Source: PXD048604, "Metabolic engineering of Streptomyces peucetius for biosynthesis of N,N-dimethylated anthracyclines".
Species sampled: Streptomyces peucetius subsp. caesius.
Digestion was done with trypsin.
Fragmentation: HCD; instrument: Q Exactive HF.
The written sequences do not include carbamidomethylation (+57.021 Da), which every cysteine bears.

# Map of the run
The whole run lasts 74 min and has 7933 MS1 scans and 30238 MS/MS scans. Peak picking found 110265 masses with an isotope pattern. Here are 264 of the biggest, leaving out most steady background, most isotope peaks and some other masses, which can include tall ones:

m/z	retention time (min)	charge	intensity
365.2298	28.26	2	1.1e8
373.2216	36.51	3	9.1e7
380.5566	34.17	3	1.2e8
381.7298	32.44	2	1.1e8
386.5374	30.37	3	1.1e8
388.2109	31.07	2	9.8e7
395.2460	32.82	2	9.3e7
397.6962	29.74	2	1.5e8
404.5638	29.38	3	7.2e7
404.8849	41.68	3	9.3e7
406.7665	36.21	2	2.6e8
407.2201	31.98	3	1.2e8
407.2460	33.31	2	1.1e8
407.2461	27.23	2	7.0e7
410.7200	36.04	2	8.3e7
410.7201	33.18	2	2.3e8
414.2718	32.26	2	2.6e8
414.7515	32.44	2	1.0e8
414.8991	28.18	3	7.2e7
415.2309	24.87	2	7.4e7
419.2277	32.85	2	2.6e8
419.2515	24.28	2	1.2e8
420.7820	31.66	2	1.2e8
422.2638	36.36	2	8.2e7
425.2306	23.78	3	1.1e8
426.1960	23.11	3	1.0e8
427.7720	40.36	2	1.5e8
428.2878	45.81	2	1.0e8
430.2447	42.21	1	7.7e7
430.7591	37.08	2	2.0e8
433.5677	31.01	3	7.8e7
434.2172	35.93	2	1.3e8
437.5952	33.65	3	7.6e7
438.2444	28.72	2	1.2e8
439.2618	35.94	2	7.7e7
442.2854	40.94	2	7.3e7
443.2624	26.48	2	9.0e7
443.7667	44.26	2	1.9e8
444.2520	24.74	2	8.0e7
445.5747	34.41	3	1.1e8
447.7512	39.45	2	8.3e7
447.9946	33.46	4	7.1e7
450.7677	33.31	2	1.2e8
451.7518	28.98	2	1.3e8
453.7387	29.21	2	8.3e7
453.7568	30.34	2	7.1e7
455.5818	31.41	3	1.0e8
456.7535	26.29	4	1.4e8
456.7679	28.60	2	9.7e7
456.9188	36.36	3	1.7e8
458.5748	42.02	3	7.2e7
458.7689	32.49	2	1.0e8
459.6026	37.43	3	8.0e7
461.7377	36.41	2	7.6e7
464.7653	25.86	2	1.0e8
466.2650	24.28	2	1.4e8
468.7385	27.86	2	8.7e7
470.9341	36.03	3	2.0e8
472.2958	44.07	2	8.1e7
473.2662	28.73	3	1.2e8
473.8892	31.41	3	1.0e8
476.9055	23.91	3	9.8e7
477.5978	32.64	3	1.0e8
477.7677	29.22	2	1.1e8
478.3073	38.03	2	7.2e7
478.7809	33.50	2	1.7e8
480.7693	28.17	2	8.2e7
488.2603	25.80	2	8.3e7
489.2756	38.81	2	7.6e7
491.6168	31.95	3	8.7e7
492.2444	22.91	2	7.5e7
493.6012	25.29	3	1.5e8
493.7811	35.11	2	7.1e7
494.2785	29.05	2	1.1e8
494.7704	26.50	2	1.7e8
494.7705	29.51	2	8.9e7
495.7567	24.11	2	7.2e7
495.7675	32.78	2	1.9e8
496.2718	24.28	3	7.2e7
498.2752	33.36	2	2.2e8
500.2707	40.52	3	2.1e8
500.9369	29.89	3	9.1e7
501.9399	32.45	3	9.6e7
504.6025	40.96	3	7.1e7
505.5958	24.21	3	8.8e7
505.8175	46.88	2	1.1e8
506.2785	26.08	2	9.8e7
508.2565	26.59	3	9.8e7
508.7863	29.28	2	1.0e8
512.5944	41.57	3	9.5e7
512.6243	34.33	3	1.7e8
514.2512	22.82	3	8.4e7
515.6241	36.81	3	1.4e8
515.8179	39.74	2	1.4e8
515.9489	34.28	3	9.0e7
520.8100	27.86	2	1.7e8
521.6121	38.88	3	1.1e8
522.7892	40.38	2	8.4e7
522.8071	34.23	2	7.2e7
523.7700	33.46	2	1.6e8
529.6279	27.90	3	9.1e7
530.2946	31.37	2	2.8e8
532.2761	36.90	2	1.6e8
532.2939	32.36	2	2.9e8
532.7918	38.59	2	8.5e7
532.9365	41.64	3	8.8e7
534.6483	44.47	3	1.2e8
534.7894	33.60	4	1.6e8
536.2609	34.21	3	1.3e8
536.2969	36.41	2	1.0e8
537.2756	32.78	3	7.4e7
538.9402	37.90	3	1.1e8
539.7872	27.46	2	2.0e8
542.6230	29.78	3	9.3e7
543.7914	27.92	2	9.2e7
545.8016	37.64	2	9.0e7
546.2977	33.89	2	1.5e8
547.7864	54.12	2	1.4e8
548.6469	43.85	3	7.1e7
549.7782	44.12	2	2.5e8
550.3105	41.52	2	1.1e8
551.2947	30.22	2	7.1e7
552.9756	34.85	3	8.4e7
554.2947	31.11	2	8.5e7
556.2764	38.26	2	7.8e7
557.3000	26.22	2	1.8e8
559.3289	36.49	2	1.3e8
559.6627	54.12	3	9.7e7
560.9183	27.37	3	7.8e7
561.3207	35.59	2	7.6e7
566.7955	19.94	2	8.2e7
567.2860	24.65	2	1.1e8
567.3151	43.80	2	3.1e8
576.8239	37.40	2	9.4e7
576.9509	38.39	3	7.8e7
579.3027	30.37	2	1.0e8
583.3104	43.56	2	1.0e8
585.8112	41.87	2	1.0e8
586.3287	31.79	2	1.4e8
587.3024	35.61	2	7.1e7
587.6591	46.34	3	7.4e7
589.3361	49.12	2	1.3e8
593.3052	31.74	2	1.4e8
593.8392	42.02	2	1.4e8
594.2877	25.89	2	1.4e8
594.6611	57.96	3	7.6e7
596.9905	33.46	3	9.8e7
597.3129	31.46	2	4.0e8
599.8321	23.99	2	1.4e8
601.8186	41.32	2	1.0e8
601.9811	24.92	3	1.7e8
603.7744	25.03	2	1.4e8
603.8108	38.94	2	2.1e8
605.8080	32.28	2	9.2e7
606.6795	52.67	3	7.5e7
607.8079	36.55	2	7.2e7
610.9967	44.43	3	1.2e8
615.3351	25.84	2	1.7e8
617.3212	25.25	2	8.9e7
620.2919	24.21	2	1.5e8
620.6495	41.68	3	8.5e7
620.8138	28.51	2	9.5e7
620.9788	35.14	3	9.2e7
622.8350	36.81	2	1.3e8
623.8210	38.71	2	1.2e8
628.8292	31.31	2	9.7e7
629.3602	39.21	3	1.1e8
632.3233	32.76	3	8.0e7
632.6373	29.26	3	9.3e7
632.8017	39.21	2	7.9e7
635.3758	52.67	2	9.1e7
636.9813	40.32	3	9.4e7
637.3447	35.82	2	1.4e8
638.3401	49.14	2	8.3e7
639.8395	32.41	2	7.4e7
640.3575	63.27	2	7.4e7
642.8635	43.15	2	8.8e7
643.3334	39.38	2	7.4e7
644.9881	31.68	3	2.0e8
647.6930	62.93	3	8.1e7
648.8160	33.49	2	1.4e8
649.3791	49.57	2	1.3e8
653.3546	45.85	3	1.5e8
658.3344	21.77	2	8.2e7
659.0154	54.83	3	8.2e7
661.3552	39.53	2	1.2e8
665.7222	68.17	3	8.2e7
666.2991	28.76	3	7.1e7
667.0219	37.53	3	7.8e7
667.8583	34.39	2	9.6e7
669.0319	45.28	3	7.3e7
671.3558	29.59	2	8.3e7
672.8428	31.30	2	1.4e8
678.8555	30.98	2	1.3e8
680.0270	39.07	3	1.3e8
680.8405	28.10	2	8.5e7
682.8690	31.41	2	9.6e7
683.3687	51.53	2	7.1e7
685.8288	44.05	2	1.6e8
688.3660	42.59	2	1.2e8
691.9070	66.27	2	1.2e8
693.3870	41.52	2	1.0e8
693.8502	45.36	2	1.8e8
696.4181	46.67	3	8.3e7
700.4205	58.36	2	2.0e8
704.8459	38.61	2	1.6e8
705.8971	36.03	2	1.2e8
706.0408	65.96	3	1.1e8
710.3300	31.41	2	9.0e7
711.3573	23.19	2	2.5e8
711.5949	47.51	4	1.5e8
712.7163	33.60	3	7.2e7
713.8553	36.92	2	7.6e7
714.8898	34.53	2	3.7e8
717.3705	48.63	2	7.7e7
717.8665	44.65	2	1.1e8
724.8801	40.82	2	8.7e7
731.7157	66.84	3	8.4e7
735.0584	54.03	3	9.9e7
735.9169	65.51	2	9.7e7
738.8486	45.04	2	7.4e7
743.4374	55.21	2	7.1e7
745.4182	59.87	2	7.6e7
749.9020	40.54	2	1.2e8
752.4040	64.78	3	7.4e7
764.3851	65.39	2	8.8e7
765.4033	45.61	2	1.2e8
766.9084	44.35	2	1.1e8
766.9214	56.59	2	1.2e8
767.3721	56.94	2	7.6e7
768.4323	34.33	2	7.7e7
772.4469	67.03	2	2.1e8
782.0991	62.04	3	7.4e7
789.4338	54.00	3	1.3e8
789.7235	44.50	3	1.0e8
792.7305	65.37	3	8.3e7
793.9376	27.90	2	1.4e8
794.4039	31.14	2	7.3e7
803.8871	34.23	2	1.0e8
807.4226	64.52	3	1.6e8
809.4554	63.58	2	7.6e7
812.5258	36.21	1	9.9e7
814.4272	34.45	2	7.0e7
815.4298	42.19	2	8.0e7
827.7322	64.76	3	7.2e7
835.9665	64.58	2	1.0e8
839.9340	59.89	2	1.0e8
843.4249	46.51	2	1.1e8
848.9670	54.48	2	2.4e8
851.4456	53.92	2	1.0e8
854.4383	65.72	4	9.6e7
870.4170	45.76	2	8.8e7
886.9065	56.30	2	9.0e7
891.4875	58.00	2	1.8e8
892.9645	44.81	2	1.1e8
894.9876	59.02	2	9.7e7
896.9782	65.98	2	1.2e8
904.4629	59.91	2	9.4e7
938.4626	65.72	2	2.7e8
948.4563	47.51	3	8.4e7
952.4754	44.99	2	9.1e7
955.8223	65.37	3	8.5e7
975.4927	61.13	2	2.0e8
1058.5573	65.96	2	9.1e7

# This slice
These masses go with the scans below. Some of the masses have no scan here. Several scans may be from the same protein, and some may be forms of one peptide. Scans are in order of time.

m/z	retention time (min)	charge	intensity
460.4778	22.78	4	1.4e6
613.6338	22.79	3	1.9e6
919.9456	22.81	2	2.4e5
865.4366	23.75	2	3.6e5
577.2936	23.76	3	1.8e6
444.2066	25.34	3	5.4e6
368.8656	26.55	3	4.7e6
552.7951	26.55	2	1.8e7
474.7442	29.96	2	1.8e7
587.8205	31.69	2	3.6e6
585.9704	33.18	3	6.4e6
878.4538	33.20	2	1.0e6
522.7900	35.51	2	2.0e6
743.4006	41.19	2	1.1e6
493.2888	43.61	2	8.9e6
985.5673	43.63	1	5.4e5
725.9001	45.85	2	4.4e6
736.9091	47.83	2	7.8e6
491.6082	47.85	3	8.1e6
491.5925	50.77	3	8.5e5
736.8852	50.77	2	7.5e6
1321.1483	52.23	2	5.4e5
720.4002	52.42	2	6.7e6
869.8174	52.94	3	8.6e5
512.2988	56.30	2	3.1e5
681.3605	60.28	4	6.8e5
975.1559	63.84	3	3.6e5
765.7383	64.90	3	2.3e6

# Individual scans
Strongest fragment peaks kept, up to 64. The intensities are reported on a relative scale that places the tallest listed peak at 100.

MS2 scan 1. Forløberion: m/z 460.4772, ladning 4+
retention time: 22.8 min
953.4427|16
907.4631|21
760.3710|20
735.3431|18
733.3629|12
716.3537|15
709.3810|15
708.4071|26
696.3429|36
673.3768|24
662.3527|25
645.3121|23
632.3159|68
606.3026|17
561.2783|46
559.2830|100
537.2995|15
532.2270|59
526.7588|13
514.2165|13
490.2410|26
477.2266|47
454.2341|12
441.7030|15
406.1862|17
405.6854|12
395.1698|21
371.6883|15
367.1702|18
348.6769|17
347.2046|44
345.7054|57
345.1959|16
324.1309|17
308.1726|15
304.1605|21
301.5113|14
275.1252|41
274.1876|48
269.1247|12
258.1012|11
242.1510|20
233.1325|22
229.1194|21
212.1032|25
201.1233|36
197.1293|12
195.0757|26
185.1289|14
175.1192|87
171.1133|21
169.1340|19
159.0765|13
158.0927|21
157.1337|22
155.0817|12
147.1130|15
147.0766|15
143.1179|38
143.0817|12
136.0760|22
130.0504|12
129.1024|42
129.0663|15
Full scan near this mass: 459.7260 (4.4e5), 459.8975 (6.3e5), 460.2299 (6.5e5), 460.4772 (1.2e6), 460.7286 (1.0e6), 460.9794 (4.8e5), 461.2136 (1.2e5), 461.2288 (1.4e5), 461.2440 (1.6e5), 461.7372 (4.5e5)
Peptide: HHGEAIAAVAADHPDTAR (99%)
Peak identities:
559.2830 → y5
175.1192 → y1
532.2270 → b5
477.2266 → y9++
347.2046 → y3
275.1252 → b2
696.3429 → y6
645.3121 → b6
395.1698 → int(HGEA)
158.0927 → y1-NH3
242.1510 → int(AAV)
348.6769 → y6++
406.1862 → y7++
324.1309 → int(HGE)
953.4427 → y9
716.3537 → b7
441.7030 → y8++
526.7588 → y10++
514.2165 → b5-H2O

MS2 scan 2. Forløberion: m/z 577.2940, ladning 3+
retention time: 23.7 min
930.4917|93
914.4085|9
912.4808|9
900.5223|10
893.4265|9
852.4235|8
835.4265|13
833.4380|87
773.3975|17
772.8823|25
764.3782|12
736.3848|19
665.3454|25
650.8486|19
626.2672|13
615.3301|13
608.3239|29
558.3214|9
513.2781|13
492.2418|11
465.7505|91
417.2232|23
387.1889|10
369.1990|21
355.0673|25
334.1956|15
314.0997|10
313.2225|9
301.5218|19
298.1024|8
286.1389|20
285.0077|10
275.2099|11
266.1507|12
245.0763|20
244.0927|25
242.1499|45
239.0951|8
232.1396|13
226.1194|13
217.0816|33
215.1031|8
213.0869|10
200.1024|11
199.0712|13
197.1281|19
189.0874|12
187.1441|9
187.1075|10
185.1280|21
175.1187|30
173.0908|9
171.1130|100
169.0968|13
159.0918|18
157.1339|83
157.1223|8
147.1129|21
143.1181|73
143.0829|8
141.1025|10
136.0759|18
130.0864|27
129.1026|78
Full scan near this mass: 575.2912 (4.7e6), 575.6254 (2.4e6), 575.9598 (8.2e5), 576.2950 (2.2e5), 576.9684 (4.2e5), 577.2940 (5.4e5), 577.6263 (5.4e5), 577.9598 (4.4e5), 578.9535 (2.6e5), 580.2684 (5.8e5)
Peptide: VAAVDTDQPPAGPAAHGR (99%)
Peak identities:
171.1130 → b2
930.4917 → y10
465.7505 → y10++
833.4380 → y9
143.1181 → a2
242.1499 → b3
217.0816 → int(DT)
175.1187 → y1
608.3239 → y6
665.3454 → y7
244.0927 → int(DQ)
417.2232 → y9++
369.1990 → y3
286.1389 → int(AVD)
736.3848 → y8
169.0968 → int(PA)
226.1194 → int(QP)
199.0712 → int(DT-H2O)
232.1396 → y2
266.1507 → int(PPA)
189.0874 → int(DT-CO)
387.1889 → int(AVDT)
141.1025 → int(PA-CO)
187.1075 → int(VD-CO)
143.0829 → int(AA)
215.1031 → int(VD)

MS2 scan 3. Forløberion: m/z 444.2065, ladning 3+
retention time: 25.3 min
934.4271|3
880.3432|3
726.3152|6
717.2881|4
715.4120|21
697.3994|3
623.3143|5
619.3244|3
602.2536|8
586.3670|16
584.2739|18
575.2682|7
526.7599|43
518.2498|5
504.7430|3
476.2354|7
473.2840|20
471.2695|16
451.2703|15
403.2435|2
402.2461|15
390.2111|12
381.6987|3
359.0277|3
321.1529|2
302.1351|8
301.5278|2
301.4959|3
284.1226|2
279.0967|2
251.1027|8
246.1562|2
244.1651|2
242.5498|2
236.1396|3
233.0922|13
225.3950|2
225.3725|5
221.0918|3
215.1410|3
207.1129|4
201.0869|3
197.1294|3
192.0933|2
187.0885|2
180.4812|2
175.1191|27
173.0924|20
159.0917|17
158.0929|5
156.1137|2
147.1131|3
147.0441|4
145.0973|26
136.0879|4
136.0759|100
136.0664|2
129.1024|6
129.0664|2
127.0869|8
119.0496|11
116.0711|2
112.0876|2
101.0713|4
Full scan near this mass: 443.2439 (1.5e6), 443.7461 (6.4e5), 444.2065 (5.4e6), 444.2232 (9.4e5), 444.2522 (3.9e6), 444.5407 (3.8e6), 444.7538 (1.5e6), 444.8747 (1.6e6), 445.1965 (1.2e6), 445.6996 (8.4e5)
Peptide: YDTGDRGDYLR (99%)
Peak identities:
136.0759 → imm. Y
526.7599 → y9++
175.1191 → y1
584.2739 → y10++
451.2703 → y3
390.2111 → y6++
251.1027 → a2
476.2354 → y8++
575.2682 → y10-H2O++
518.2498 → y9-NH3++
158.0929 → y1-NH3
623.3143 → y5
880.3432 → b8
381.6987 → y6-NH3++
279.0967 → b2
112.0876 → imm. R-NH3

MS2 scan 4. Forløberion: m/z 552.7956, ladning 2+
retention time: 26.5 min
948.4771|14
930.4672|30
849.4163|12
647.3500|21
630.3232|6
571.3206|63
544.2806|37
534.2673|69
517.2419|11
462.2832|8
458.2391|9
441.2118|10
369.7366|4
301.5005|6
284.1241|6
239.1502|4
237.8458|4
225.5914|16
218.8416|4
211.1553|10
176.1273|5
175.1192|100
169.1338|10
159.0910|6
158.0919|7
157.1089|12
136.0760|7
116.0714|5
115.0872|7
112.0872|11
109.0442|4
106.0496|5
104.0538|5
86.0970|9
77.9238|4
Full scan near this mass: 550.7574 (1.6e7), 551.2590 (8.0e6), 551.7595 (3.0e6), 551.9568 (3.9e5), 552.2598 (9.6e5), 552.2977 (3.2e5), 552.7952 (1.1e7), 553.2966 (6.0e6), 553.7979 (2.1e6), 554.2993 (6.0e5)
Peptide: RVYDLPADR (99%)
Peak identities:
175.1192 → y1
534.2673 → b4
571.3206 → y5
544.2806 → parent-NH3++
930.4672 → b8
647.3500 → b5
948.4771 → y8
157.1089 → y1-H2O
849.4163 → y7
517.2419 → b4-NH3
112.0872 → imm. R-NH3
441.2118 → y4-NH3
458.2391 → y4
86.0970 → imm. L/I
158.0919 → y1-NH3
136.0760 → imm. Y
630.3232 → b5-NH3
284.1241 → int(PAD)
239.1502 → b2-NH3

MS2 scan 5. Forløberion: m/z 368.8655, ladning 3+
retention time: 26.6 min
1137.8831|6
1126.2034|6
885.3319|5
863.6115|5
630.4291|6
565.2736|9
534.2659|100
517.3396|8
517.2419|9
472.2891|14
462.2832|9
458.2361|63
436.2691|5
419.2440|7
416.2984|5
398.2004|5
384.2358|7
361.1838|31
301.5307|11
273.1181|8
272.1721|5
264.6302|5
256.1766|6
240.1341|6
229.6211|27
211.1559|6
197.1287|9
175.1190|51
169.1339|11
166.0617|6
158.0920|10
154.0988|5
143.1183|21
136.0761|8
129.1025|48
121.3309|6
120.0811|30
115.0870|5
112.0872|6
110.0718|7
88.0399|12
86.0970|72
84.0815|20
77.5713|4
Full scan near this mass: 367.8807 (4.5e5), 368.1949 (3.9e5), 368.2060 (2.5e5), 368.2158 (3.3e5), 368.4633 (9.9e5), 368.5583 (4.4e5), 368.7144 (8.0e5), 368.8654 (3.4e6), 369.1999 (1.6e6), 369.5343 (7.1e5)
Same neutral mass as scan 4, at another charge and at about the same time. Recurring here: that scan's b4, y1 and y4.
Peptide: RVYDLPADR (99%)
Peak identities:
534.2659 → b4
86.0970 → imm. L/I
458.2361 → y4
175.1190 → y1
361.1838 → y3
120.0811 → b2-NH3++
229.6211 → y4++
88.0399 → imm. D
158.0920 → y1-NH3
517.2419 → b4-NH3
136.0761 → imm. Y
273.1181 → y2-NH3
419.2440 → b3
256.1766 → b2
112.0872 → imm. R-NH3

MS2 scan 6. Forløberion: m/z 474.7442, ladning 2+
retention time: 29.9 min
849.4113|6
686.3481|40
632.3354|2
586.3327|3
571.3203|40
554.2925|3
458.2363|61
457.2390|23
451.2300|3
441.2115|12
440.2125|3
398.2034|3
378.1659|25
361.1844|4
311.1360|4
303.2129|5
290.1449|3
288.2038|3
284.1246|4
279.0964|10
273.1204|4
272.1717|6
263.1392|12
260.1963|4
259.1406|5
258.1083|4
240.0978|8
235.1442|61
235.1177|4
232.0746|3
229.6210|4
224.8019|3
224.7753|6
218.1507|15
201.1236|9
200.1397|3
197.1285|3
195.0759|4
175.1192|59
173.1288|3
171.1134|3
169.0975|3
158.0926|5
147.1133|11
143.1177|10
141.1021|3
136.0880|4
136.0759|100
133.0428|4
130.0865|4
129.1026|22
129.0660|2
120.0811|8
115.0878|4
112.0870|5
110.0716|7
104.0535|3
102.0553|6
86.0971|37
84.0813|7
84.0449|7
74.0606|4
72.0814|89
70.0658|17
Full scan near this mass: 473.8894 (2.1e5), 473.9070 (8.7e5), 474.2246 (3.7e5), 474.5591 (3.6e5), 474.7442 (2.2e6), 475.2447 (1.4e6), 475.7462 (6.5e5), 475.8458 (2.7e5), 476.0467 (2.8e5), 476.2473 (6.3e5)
Against scan 5, the neutral mass is about 156.10 Da lighter. Recurring here: that scan's y1, y3, y4 and y4++. Moved by the same mass: scan 5's b3 to 263.1392 (b2 here), b4 to 378.1659 (b3 here).
Peptide: VYDLPADR (99%)
Peak identities:
136.0759 → imm. Y
72.0814 → imm. V
235.1442 → a2
458.2363 → y4
175.1192 → y1
571.3203 → y5
686.3481 → y6
86.0971 → imm. L/I
378.1659 → b3
70.0658 → imm. P
263.1392 → b2
441.2115 → y4-NH3
279.0964 → int(YD)
849.4113 → y7
158.0926 → y1-NH3
112.0870 → imm. R-NH3
273.1204 → y2-NH3
229.6210 → y4++
361.1844 → y3
284.1246 → int(PAD)
169.0975 → int(PA)
554.2925 → y5-NH3
141.1021 → int(PA-CO)
290.1449 → y2

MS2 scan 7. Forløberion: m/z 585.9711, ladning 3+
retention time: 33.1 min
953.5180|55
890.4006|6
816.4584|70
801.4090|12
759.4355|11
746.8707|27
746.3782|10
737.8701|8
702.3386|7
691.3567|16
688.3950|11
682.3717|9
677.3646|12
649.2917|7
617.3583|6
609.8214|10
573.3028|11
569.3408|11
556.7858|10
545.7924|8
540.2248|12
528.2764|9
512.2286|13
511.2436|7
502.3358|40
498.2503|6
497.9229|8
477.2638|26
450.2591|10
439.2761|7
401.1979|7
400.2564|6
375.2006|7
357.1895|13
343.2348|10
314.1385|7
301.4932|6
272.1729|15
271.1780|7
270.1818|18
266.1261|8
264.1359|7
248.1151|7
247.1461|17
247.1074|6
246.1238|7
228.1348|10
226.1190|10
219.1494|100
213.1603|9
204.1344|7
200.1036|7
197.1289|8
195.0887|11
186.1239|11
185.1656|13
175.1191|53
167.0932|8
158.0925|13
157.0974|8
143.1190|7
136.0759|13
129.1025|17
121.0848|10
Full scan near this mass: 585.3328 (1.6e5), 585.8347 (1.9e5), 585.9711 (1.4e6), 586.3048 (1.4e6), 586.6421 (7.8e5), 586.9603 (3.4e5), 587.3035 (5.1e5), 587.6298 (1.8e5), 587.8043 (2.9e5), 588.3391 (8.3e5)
Peptide: FVQYAGHHGAADTLLR (99%)
Peak identities:
219.1494 → a2
816.4584 → y8
953.5180 → y9
175.1191 → y1
502.3358 → y4
746.8707 → y14-NH3++
477.2638 → y9++
247.1461 → b2
691.3567 → y13++
136.0759 → imm. Y
357.1895 → b3-H2O
158.0925 → y1-NH3
688.3950 → y6
759.4355 → y7
195.0887 → int(GH)
228.1348 → int(VQ)
609.8214 → y12++
746.3782 → y14-H2O++
167.0932 → int(GH-CO)
266.1261 → int(AGH)
545.7924 → y10++
649.2917 → b6-NH3
200.1036 → int(GAA)
375.2006 → b3
271.1780 → y2-NH3
617.3583 → y5

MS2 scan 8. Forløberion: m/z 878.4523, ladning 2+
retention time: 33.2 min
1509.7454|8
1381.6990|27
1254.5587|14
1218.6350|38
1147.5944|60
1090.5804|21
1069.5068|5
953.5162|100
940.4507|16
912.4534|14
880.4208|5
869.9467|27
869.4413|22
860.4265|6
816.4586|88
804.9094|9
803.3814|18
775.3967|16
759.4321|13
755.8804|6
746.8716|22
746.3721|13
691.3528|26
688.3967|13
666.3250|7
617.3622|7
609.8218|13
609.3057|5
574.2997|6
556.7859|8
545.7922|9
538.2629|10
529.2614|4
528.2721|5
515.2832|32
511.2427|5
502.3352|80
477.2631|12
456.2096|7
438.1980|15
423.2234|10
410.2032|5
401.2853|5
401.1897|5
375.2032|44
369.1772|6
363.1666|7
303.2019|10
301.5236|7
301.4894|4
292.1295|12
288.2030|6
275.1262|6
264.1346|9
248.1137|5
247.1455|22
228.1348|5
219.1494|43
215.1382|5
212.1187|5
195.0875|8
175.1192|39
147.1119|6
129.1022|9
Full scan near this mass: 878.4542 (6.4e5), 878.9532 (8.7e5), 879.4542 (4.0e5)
The same neutral mass as scan 7, at another charge and at about the same time. Shared peaks include that scan's y6, y7, y8, y9, y9++, y10++, y12++ and y13++.
Peptide: FVQYAGHHGAADTLLR (99%)
Peak identities:
953.5162 → y9
816.4586 → y8
502.3352 → y4
1147.5944 → y11
375.2032 → b3
219.1494 → a2
175.1192 → y1
1218.6350 → y12
1381.6990 → y13
869.9467 → parent-NH3++
691.3528 → y13++
869.4413 → parent-H2O++
247.1455 → b2
746.8716 → y14-NH3++
1090.5804 → y10
803.3814 → b7
940.4507 → b8
912.4534 → a8
1254.5587 → b12
609.8218 → y12++
759.4321 → y7
688.3967 → y6
746.3721 → y14-H2O++
292.1295 → int(QY)
477.2631 → y9++
538.2629 → b4
264.1346 → int(QY-CO)
804.9094 → y15++
545.7922 → y10++
1509.7454 → y14
195.0875 → int(GH)
666.3250 → b6
617.3622 → y5
363.1666 → int(QYA)
288.2030 → y2
275.1262 → int(HH)
574.2997 → y11++
401.2853 → y3
215.1382 → int(TL)
228.1348 → int(VQ)
609.3057 → b5

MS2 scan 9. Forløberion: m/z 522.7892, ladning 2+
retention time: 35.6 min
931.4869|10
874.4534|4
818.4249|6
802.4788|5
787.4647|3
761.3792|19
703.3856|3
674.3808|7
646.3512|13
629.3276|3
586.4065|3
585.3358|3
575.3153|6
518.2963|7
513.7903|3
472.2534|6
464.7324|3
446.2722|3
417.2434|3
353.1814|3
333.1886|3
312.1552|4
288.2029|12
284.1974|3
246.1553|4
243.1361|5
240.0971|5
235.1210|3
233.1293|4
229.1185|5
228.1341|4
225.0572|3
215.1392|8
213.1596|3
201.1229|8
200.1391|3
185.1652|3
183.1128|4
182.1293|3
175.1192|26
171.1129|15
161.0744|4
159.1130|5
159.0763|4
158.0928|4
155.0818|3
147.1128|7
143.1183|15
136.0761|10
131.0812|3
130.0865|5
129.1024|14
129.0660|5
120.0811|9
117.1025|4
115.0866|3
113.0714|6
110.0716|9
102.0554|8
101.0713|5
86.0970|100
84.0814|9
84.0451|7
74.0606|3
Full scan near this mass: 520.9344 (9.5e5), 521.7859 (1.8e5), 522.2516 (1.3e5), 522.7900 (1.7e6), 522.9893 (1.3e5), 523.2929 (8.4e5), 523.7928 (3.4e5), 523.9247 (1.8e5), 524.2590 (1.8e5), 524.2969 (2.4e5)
Peptide: LGLDQTEIR (99%)
Peak identities:
86.0970 → imm. L/I
175.1192 → y1
761.3792 → y6
143.1183 → a2
171.1129 → b2
646.3512 → y5
288.2029 → y2
931.4869 → y8
201.1229 → int(LD-CO)
215.1392 → int(EI-CO)
102.0554 → imm. E
518.2963 → y4
84.0451 → imm. E-H2O
243.1361 → int(EI)
229.1185 → int(LD)
101.0713 → imm. Q
158.0928 → y1-NH3
417.2434 → y3
629.3276 → y5-NH3
74.0606 → imm. T
284.1974 → b3

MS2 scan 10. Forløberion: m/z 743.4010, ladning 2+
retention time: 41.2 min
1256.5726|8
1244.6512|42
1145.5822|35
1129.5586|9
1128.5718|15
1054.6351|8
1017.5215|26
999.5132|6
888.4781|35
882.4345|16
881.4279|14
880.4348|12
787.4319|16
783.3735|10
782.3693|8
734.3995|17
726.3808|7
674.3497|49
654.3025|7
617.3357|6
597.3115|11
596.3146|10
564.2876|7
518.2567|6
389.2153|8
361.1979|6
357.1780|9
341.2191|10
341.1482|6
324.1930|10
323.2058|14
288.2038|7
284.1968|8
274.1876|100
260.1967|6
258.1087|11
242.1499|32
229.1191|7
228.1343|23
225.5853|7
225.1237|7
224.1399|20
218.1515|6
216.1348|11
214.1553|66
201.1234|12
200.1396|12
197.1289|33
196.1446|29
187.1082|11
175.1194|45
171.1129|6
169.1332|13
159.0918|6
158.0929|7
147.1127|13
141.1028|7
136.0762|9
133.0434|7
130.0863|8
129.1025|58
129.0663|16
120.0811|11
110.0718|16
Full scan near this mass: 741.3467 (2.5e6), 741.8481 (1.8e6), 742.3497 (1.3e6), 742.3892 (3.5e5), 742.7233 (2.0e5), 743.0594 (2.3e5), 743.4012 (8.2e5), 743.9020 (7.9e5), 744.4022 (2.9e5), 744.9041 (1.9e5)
Peptide: QIVQETLGVEDVR (99%)
Peak identities:
274.1876 → y2
214.1553 → a2
674.3497 → y6
175.1194 → y1
1244.6512 → y11
888.4781 → y8
1145.5822 → y10
242.1499 → b2
1017.5215 → y9
228.1343 → int(VQ)
224.1399 → b2-H2O
734.3995 → parent-H2O++
787.4319 → y7
323.2058 → b3-H2O
200.1396 → int(VQ-CO)
201.1234 → int(VE-CO)
258.1087 → int(QE)
341.2191 → b3
324.1930 → b3-NH3
357.1780 → int(VQE)
389.2153 → y3
158.0929 → y1-NH3
564.2876 → y10-H2O++
225.1237 → b2-NH3
229.1191 → int(VE)
518.2567 → y4
999.5132 → y9-H2O
171.1129 → int(LG)

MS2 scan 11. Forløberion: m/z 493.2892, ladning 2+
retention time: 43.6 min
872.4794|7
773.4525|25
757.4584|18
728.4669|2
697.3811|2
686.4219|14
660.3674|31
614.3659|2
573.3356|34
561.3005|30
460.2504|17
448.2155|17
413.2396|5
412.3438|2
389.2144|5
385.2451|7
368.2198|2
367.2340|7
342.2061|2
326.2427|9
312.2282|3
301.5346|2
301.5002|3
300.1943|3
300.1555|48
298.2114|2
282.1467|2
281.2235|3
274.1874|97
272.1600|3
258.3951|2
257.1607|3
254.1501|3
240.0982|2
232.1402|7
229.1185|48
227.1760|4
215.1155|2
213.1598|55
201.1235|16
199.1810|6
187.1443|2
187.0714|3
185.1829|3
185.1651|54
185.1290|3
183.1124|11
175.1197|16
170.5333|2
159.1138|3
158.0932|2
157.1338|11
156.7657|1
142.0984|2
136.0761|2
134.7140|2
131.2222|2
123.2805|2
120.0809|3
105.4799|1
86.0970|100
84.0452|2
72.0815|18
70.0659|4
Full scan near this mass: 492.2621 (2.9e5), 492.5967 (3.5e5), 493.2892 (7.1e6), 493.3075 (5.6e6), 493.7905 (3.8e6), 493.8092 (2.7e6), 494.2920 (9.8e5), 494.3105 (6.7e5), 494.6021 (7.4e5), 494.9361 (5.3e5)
Peptide: LDALIADVR (99%)
Peak identities:
86.0970 → imm. L/I
274.1874 → y2
300.1555 → b3
229.1185 → b2
573.3356 → y5
72.0815 → imm. V
757.4584 → y7
460.2504 → y4
175.1197 → y1
201.1235 → a2
686.4219 → y6
157.1338 → int(AL-CO)
872.4794 → y8
385.2451 → a4
199.1810 → int(LI-CO)
413.2396 → b4
389.2144 → y3
227.1760 → int(LI)
272.1600 → a3
185.1290 → int(AL)
257.1607 → y2-NH3
187.0714 → int(DA)
158.0932 → y1-NH3
282.1467 → b3-H2O
298.2114 → int(ALI)
Probably co-isolated: VLIVLSEGR (2+), giving b2 213.1598, y2 232.1402, b3 326.2427, y4 448.2155, y5 561.3005, y6 660.3674, y7 773.4525

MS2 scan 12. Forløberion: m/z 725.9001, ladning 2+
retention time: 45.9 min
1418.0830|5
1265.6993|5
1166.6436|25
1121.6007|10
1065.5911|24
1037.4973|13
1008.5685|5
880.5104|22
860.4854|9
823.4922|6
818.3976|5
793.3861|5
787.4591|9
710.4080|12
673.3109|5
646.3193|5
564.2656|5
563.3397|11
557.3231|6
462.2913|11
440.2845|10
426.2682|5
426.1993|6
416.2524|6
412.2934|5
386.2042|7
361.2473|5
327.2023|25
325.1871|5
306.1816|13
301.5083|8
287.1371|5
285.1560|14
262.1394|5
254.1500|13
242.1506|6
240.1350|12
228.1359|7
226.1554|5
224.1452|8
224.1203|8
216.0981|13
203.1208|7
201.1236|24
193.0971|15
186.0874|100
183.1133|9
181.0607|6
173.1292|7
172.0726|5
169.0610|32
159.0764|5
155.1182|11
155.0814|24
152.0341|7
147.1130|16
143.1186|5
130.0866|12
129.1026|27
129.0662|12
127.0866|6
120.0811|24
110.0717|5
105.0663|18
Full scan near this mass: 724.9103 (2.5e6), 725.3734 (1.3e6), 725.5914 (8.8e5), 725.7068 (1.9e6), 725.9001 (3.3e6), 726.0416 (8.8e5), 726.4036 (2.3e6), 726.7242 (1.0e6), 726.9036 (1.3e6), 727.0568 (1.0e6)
Peptide: GQVTGQGLFTTTLK (99%)
Peak identities:
186.0874 → b2
169.0610 → b2-NH3
129.1026 → y1-H2O
1166.6436 → y11
120.0811 → imm. F
1065.5911 → y10
201.1236 → int(VT)
880.5104 → y8
147.1130 → y1
285.1560 → b3
710.4080 → y6
130.0866 → y1-NH3
563.3397 → y5
462.2913 → y4
183.1133 → int(VT-H2O)
386.2042 → b4
173.1292 → int(VT-CO)
228.1359 → int(QV)
426.1993 → b5-NH3
823.4922 → y7
287.1371 → int(TGQ)
159.0764 → int(TG)
1265.6993 → y12
361.2473 → y3
1008.5685 → y9

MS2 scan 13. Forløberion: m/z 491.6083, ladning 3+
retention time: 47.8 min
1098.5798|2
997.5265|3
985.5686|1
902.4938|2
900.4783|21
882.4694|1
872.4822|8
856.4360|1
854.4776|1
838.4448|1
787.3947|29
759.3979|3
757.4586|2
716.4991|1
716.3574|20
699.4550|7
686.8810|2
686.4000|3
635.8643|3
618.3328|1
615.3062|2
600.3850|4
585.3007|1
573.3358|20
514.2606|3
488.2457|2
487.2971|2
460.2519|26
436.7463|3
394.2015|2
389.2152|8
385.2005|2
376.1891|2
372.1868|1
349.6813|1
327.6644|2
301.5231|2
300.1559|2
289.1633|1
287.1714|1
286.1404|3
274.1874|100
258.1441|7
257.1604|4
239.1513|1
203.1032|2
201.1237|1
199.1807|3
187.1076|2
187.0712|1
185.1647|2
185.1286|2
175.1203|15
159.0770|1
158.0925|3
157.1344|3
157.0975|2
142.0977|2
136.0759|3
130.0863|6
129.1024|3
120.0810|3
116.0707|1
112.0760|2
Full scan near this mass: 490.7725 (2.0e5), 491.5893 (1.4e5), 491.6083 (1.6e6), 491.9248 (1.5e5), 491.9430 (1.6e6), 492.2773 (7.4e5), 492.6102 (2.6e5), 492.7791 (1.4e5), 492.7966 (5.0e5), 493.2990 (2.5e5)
Relative to scan 11, this peptide measures about 487.24 Da heavier. Shared peaks include scan 11's y1, y2, y3, y4, y5, y7 and y8. Moved by the same mass: that scan's b2 to 716.3574 (b6 here), b3 to 787.3947 (b7 here), b4 to 900.4783 (b8 here).
Peptide: TTERLDALIADVR (99%)
Peak identities:
274.1874 → y2
787.3947 → b7
460.2519 → y4
900.4783 → b8
573.3358 → y5
716.3574 → b6
175.1203 → y1
389.2152 → y3
872.4822 → y8
257.1604 → y2-NH3
635.8643 → y11++
157.1344 → int(AL-CO)
286.1404 → int(ADV)
436.7463 → y8++
514.2606 → int(ERLD)
158.0925 → y1-NH3
759.3979 → a7
488.2457 → b4
300.1559 → int(LDA)
203.1032 → b2
185.1286 → int(AL)
385.2005 → b7-H2O++
757.4586 → y7
394.2015 → b7++
349.6813 → b6-H2O++
372.1868 → y3-NH3
882.4694 → b8-H2O
985.5686 → y9
287.1714 → y5++
159.0770 → int(DA-CO)
187.0712 → int(DA)
854.4776 → y8-H2O

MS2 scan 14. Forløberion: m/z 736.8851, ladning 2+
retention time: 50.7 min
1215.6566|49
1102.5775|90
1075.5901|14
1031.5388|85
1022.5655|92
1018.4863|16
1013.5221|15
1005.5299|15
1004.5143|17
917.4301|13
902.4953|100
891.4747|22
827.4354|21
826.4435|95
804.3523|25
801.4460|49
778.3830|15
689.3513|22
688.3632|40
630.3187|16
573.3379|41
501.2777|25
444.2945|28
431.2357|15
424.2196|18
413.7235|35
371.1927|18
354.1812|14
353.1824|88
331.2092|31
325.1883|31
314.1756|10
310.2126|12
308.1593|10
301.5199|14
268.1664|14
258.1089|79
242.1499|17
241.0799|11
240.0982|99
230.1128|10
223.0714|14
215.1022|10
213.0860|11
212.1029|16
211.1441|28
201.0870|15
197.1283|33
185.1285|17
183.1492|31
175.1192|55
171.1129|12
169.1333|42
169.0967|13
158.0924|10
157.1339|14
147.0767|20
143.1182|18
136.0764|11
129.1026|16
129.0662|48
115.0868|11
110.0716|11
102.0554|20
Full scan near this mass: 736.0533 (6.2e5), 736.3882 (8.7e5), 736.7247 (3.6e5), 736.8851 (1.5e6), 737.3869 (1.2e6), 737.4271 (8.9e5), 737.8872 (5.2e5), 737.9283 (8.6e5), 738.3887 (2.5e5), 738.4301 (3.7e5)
Peptide: EQLAETLDEIGVR (99%)
Peak identities:
902.4953 → y8
240.0982 → b2-H2O
1102.5775 → y10
353.1824 → b3-H2O
1031.5388 → y9
258.1089 → b2
175.1192 → y1
1215.6566 → y11
801.4460 → y7
573.3379 → y5
688.3632 → y6
331.2092 → y3
444.2945 → y4
102.0554 → a1
424.2196 → b4-H2O
371.1927 → b3
185.1285 → int(LA)
201.0870 → int(AE)
1013.5221 → y9-H2O
157.1339 → int(LA-CO)
241.0799 → b2-NH3
158.0924 → y1-NH3
230.1128 → a2
Probably co-isolated: GLAPLPVPVEPATGR (2+), giving b2 171.1129, b3 242.1499, y5 501.2777, y6 630.3187, y8 826.4435, y10 1022.5655

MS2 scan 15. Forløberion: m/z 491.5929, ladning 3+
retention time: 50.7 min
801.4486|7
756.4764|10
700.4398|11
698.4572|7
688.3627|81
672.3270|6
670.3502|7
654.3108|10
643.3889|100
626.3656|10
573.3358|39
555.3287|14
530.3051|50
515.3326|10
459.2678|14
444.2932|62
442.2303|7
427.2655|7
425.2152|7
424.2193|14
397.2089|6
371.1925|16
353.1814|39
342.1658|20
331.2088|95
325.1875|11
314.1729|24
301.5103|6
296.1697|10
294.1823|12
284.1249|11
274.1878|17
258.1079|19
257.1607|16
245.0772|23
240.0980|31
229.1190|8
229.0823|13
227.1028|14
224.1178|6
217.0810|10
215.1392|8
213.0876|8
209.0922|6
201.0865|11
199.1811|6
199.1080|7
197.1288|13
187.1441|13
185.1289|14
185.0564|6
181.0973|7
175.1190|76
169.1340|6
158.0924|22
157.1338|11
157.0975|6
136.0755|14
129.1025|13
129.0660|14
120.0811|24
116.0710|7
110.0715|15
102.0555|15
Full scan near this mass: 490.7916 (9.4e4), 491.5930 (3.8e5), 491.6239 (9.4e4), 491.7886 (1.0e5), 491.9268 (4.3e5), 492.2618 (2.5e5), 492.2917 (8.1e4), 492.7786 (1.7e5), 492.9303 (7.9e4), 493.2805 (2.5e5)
The same neutral mass as scan 14, in a different charge state and at about the same time. Recurring here: scan 14's b2, b3, y1, y3, y4, y5, y6 and y7.
Peptide: EQLAETLDEIGVR (99%)
Peak identities:
331.2088 → y3
688.3627 → y6
175.1190 → y1
444.2932 → y4
353.1814 → b3-H2O
573.3358 → y5
240.0980 → b2-H2O
314.1729 → int(LAE)
245.0772 → int(DE)
158.0924 → y1-NH3
258.1079 → b2
274.1878 → y2
257.1607 → y2-NH3
371.1925 → b3
102.0555 → a1
185.1289 → int(LA)
555.3287 → y5-H2O
424.2193 → b4-H2O
197.1288 → int(TL-H2O)
129.1025 → int(GV-CO)
187.1441 → int(TL-CO)
201.0865 → int(AE)
157.1338 → int(LA-CO)
654.3108 → b6-H2O
217.0810 → int(DE-CO)
229.1190 → int(LD)
215.1392 → int(TL)
801.4486 → y7
427.2655 → y4-NH3
442.2303 → b4
670.3502 → y6-H2O
672.3270 → b6
157.0975 → int(GV)

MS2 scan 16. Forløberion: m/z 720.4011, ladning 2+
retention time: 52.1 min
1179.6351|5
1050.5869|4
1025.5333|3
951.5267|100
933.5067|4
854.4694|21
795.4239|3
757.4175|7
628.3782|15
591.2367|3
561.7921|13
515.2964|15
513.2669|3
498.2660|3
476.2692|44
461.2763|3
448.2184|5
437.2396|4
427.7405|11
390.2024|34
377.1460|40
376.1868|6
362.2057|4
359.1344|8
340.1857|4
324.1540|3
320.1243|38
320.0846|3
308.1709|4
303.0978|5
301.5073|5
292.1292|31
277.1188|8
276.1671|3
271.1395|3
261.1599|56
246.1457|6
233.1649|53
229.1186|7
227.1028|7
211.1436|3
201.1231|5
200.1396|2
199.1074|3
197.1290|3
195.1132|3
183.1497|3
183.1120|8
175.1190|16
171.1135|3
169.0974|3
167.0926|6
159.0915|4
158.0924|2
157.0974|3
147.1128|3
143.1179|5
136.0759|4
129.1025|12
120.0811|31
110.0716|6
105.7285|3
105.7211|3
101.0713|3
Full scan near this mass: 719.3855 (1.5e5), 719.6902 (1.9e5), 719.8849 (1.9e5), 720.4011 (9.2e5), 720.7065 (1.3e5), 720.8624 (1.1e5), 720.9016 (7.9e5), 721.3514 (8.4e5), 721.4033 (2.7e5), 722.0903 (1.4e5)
Peptide: LFEVPPELPAATR (99%)
Peak identities:
951.5267 → y9
261.1599 → b2
233.1649 → a2
476.2692 → y9++
390.2024 → b3
120.0811 → imm. F
854.4694 → y8
175.1190 → y1
515.2964 → y5
628.3782 → y6
427.7405 → y8++
277.1188 → int(FE)
227.1028 → int(PE)
229.1186 → int(EV)
757.4175 → y7
376.1868 → int(FEV)
201.1231 → int(EV-CO)
1179.6351 → y11
340.1857 → int(PEL)
437.2396 → int(PPEL)
362.2057 → a3
1050.5869 → y10
169.0974 → int(PA)
197.1290 → int(VP)
199.1074 → int(PE-CO)
195.1132 → int(PP)
276.1671 → y2
324.1540 → int(PPE)
211.1436 → int(LP)
498.2660 → y5-NH3
183.1497 → int(LP-CO)
158.0924 → y1-NH3

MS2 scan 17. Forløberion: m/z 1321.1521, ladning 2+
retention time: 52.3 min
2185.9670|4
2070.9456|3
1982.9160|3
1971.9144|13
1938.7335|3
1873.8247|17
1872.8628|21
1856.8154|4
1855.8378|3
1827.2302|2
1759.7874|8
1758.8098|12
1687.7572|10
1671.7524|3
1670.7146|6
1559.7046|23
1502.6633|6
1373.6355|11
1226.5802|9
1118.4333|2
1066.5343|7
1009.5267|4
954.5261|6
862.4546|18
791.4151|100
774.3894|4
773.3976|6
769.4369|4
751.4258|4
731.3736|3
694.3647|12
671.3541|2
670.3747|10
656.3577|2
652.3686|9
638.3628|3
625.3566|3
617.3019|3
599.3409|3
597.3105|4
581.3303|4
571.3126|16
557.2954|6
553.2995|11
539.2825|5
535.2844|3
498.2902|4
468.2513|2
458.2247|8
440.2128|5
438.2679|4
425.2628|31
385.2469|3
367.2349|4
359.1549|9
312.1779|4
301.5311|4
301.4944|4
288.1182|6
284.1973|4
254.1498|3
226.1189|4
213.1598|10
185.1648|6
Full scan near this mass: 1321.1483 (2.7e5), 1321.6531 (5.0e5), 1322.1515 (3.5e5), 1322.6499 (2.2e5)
Peptide: LVATADVVNAQGEFCGFAPPGDIHR (99%)
Peak identities:
791.4151 → y7
425.2628 → y3
1559.7046 → y14
1872.8628 → y17
862.4546 → y8
571.3126 → b6
1971.9144 → y18
1758.8098 → y16
694.3647 → y6
1373.6355 → y12
553.2995 → b6-H2O
670.3747 → b7
213.1598 → b2
1687.7572 → y15
1226.5802 → y11
652.3686 → b7-H2O
359.1549 → int(ATAD)
1066.5343 → y10
1670.7146 → y15-NH3
954.5261 → b10
288.1182 → int(TAD)
773.3976 → y7-H2O
1502.6633 → y13
185.1648 → a2
774.3894 → y7-NH3
312.1779 → y2
751.4258 → b8-H2O
597.3105 → y5
769.4369 → b8
1009.5267 → y9
284.1973 → b3
367.2349 → b4-H2O
2185.9670 → y20
438.2679 → b5-H2O
1855.8378 → y17-NH3
2070.9456 → y19
385.2469 → b4
617.3019 → int(PPGDIH)

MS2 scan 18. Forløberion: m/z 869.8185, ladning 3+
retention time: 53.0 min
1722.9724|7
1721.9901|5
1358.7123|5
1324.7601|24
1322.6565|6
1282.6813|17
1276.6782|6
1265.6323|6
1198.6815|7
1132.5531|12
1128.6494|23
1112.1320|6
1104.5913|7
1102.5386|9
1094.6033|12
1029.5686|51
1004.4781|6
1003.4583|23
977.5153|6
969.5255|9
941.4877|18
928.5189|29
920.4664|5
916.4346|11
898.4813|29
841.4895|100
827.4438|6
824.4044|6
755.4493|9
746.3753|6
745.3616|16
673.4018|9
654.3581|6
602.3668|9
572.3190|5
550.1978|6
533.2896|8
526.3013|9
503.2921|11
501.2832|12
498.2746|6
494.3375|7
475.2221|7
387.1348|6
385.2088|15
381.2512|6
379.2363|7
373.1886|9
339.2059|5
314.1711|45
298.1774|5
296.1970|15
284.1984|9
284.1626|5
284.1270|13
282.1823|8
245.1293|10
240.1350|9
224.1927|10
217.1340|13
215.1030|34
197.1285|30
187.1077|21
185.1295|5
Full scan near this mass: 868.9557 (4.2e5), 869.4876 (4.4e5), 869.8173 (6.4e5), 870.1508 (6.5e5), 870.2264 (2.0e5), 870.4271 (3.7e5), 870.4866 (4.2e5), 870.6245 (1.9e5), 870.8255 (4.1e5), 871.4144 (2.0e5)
Peptide: DVVAPFGAKPASAAPVVTSPAAVASAVR with an M+1 precursor (90%)
Peak identities:
841.4895 → y9
1029.5686 → y11
314.1711 → b3
215.1030 → b2
197.1285 → int(PV)
928.5189 → y10
1324.7601 → y14
1128.6494 → y12
187.1077 → a2
1282.6813 → b14
296.1970 → int(PVV)
385.2088 → b4
217.1340 → int(PF-CO)
501.2832 → int(PFGAK)
503.2921 → y5
245.1293 → int(PF)
602.3668 → y6
673.4018 → y7
373.1886 → int(APFG)
240.1350 → int(AAP)
339.2059 → int(AAPV)

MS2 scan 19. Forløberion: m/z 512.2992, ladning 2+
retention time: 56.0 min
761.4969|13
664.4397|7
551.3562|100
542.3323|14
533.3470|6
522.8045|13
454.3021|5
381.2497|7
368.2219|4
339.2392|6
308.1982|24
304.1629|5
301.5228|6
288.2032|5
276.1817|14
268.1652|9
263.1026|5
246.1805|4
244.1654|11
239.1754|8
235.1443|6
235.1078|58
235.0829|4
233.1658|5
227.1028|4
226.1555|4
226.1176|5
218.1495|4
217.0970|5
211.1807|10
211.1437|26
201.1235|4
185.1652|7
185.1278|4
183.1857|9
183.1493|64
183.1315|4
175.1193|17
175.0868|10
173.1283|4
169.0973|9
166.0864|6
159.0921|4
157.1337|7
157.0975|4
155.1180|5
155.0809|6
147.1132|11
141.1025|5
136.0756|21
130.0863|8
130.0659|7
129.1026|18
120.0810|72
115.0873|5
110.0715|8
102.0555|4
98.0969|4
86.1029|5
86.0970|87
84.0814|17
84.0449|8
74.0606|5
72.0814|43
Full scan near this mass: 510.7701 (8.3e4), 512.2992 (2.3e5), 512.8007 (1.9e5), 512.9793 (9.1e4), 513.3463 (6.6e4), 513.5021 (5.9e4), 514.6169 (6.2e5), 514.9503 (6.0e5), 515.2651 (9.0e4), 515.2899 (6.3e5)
Peptide: DFPLPPLPK (99%)
Peak identities:
551.3562 → y5
86.0970 → imm. L/I
120.0810 → imm. F
183.1493 → int(PL-CO)
235.1078 → a2
211.1437 → int(PL)
308.1982 → int(PLP)
129.1026 → y1-H2O
84.0814 → imm. K-NH3
276.1817 → y5++
761.4969 → y7
244.1654 → y2
147.1132 → y1
130.0863 → y1-NH3
381.2497 → y7++
664.4397 → y6
339.2392 → y3-H2O
454.3021 → y4
263.1026 → b2
226.1555 → y2-H2O

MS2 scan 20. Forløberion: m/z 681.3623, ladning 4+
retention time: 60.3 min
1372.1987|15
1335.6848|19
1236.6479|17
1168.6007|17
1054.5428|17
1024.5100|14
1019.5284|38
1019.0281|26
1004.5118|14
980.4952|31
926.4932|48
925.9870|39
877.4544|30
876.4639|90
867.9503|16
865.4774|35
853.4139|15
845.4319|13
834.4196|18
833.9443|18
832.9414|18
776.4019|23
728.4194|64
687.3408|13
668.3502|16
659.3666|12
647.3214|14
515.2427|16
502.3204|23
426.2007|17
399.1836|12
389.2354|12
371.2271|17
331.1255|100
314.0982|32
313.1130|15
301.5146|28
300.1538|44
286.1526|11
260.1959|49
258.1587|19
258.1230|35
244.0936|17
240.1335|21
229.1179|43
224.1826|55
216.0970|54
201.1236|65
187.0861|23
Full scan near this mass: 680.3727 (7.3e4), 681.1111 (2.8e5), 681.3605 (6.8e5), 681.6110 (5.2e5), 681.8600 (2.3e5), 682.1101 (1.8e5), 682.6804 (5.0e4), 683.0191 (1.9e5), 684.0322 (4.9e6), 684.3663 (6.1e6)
Peptide: GISQDLAWVSLSEVQKDHPEIELK with an M+1 precursor (99%)
Peak identities:
331.1255 → int(SQD)
876.4639 → y15++
728.4194 → y6
260.1959 → y2
926.4932 → y16++ iso1
300.1538 → int(DLA)
925.9870 → y16++
1019.5284 → y17++ iso1
865.4774 → y7
980.4952 → y8
1019.0281 → y17++
502.3204 → y4
776.4019 → y13++
240.1335 → b3-H2O
832.9414 → y14++
1236.6479 → y10
1054.5428 → y18++
1168.6007 → y20++
371.2271 → y3-H2O
867.9503 → y15-NH3++
668.3502 → y11++
313.1130 → int(SQD-H2O)
853.4139 → b8-H2O
659.3666 → y11-H2O++
389.2354 → y3

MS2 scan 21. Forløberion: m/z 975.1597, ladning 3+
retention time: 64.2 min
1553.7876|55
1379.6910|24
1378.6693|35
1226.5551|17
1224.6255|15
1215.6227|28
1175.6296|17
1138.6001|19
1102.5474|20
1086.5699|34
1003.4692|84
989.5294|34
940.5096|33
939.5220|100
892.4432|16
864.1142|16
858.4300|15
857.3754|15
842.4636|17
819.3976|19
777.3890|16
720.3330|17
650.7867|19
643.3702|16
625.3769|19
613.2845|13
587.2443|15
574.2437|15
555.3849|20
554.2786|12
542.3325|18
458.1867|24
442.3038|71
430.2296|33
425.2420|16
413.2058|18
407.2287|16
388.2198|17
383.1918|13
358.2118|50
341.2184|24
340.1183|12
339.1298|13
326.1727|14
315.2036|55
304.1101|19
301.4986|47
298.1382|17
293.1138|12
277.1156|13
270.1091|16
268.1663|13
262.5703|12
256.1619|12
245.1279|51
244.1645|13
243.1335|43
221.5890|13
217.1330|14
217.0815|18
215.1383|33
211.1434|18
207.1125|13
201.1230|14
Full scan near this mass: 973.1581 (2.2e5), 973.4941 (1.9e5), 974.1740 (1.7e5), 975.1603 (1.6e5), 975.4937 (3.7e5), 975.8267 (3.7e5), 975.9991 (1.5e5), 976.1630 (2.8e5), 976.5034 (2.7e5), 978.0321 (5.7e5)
Peptide: unknown

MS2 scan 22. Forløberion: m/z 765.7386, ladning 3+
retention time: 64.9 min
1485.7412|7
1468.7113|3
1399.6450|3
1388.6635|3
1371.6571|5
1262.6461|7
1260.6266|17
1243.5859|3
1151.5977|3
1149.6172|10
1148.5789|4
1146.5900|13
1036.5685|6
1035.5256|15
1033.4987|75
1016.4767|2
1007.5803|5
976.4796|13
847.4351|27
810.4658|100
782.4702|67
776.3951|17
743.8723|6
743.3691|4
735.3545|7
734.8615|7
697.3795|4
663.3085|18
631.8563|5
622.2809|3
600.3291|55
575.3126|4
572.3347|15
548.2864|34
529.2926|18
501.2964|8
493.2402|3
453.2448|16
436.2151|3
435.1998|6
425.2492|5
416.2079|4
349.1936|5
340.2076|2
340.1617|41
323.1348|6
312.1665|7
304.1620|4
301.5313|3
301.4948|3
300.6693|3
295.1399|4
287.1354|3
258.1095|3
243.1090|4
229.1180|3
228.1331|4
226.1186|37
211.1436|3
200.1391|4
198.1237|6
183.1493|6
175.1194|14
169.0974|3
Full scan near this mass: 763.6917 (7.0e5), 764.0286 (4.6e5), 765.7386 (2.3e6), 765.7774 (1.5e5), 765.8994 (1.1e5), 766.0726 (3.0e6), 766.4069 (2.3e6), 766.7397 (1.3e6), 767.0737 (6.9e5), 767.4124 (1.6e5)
Peptide: RAMGIAPLPQNLGEAIDLMER (99%)
Peak identities:
810.4658 → b8
1033.4987 → y9
782.4702 → a8
600.3291 → b6
340.1617 → int(PQN)
226.1186 → int(PQ)
548.2864 → y4
847.4351 → y7
663.3085 → y5
529.2926 → b5
776.3951 → y6
1260.6266 → y11
453.2448 → int(LPQN)
572.3347 → a6
175.1194 → y1
1146.5900 → y10
976.4796 → y8
1149.6172 → b11
501.2964 → a5
1485.7412 → y13
734.8615 → y13-NH3++
198.1237 → int(PQ-CO)
435.1998 → y3
183.1493 → int(PL-CO)
743.8723 → y13++ iso1
349.1936 → b7++
1371.6571 → y12-NH3
631.8563 → b12++
743.3691 → y13++
697.3795 → b7
416.2079 → b4
304.1620 → y2
575.3126 → b11++
200.1391 → int(NL-CO)
228.1331 → int(NL)
243.1090 → int(QN)
1468.7113 → y13-NH3
211.1436 → int(PL)
287.1354 → y2-NH3
258.1095 → int(GEA)
229.1180 → int(ID)
1243.5859 → y11-NH3
169.0974 → int(AP)
300.6693 → b6++
1016.4767 → y9-NH3

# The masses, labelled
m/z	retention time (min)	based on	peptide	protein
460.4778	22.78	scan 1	HHGEAIAAVAADHPDTAR	Molybdopterin-dependent oxidoreductase (A0ABY6IHM3)
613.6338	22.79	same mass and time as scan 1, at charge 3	HHGEAIAAVAADHPDTAR	Molybdopterin-dependent oxidoreductase (A0ABY6IHM3)
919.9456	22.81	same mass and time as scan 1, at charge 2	HHGEAIAAVAADHPDTAR	Molybdopterin-dependent oxidoreductase (A0ABY6IHM3)
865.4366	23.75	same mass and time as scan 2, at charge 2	VAAVDTDQPPAGPAAHGR	Molybdopterin-dependent oxidoreductase (A0ABY6IHM3)
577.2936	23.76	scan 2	VAAVDTDQPPAGPAAHGR	Molybdopterin-dependent oxidoreductase (A0ABY6IHM3)
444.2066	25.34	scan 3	YDTGDRGDYLR	-
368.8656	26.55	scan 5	RVYDLPADR	Cysteine dioxygenase family protein (A0ABY6IIX1)
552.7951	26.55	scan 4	RVYDLPADR	Cysteine dioxygenase family protein (A0ABY6IIX1)
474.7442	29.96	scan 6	VYDLPADR	Cysteine dioxygenase family protein (A0ABY6IIX1)
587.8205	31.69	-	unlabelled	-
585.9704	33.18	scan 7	FVQYAGHHGAADTLLR	-
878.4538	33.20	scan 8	FVQYAGHHGAADTLLR	-
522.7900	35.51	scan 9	LGLDQTEIR	Molybdopterin-dependent oxidoreductase (A0ABY6IHM3)
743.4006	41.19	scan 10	QIVQETLGVEDVR	Molybdopterin-dependent oxidoreductase (A0ABY6IHM3)
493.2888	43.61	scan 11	LDALIADVR	Cysteine dioxygenase family protein (A0ABY6IIX1)
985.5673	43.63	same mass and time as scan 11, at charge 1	LDALIADVR	Cysteine dioxygenase family protein (A0ABY6IIX1)
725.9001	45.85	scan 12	GQVTGQGLFTTTLK	-
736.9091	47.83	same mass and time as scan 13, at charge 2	TTERLDALIADVR	Cysteine dioxygenase family protein (A0ABY6IIX1)
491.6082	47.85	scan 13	TTERLDALIADVR	Cysteine dioxygenase family protein (A0ABY6IIX1)
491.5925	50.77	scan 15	EQLAETLDEIGVR	-
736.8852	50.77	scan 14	EQLAETLDEIGVR	-
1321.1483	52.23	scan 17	LVATADVVNAQGEFCGFAPPGDIHR	Cysteine dioxygenase family protein (A0ABY6IIX1)
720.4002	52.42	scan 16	LFEVPPELPAATR	-
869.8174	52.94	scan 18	DVVAPFGAKPASAAPVVTSPAAVASAVR with an M+1 precursor	Molybdopterin-dependent oxidoreductase (A0ABY6IHM3)
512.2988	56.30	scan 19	DFPLPPLPK	Molybdopterin-dependent oxidoreductase (A0ABY6IHM3)
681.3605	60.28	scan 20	GISQDLAWVSLSEVQKDHPEIELK with an M+1 precursor	-
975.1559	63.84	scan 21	unlabelled	-
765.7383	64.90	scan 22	RAMGIAPLPQNLGEAIDLMER	-

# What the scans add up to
- Scans 1, 2, 9, 10, 18 and 19: 6 peptides of Molybdopterin-dependent oxidoreductase (OGH68_13400, A0ABY6IHM3). These scans cover residues 106-123, 377-385, 417-425, 500-530 and 712-739 of its 762 residues.
- Scans 4, 5, 6, 11, 13 and 17: 5 peptides of Cysteine dioxygenase family protein (OGH68_32120, A0ABY6IIX1). These scans cover residues 16-28, 133-157 and 185-193 of its 193 residues.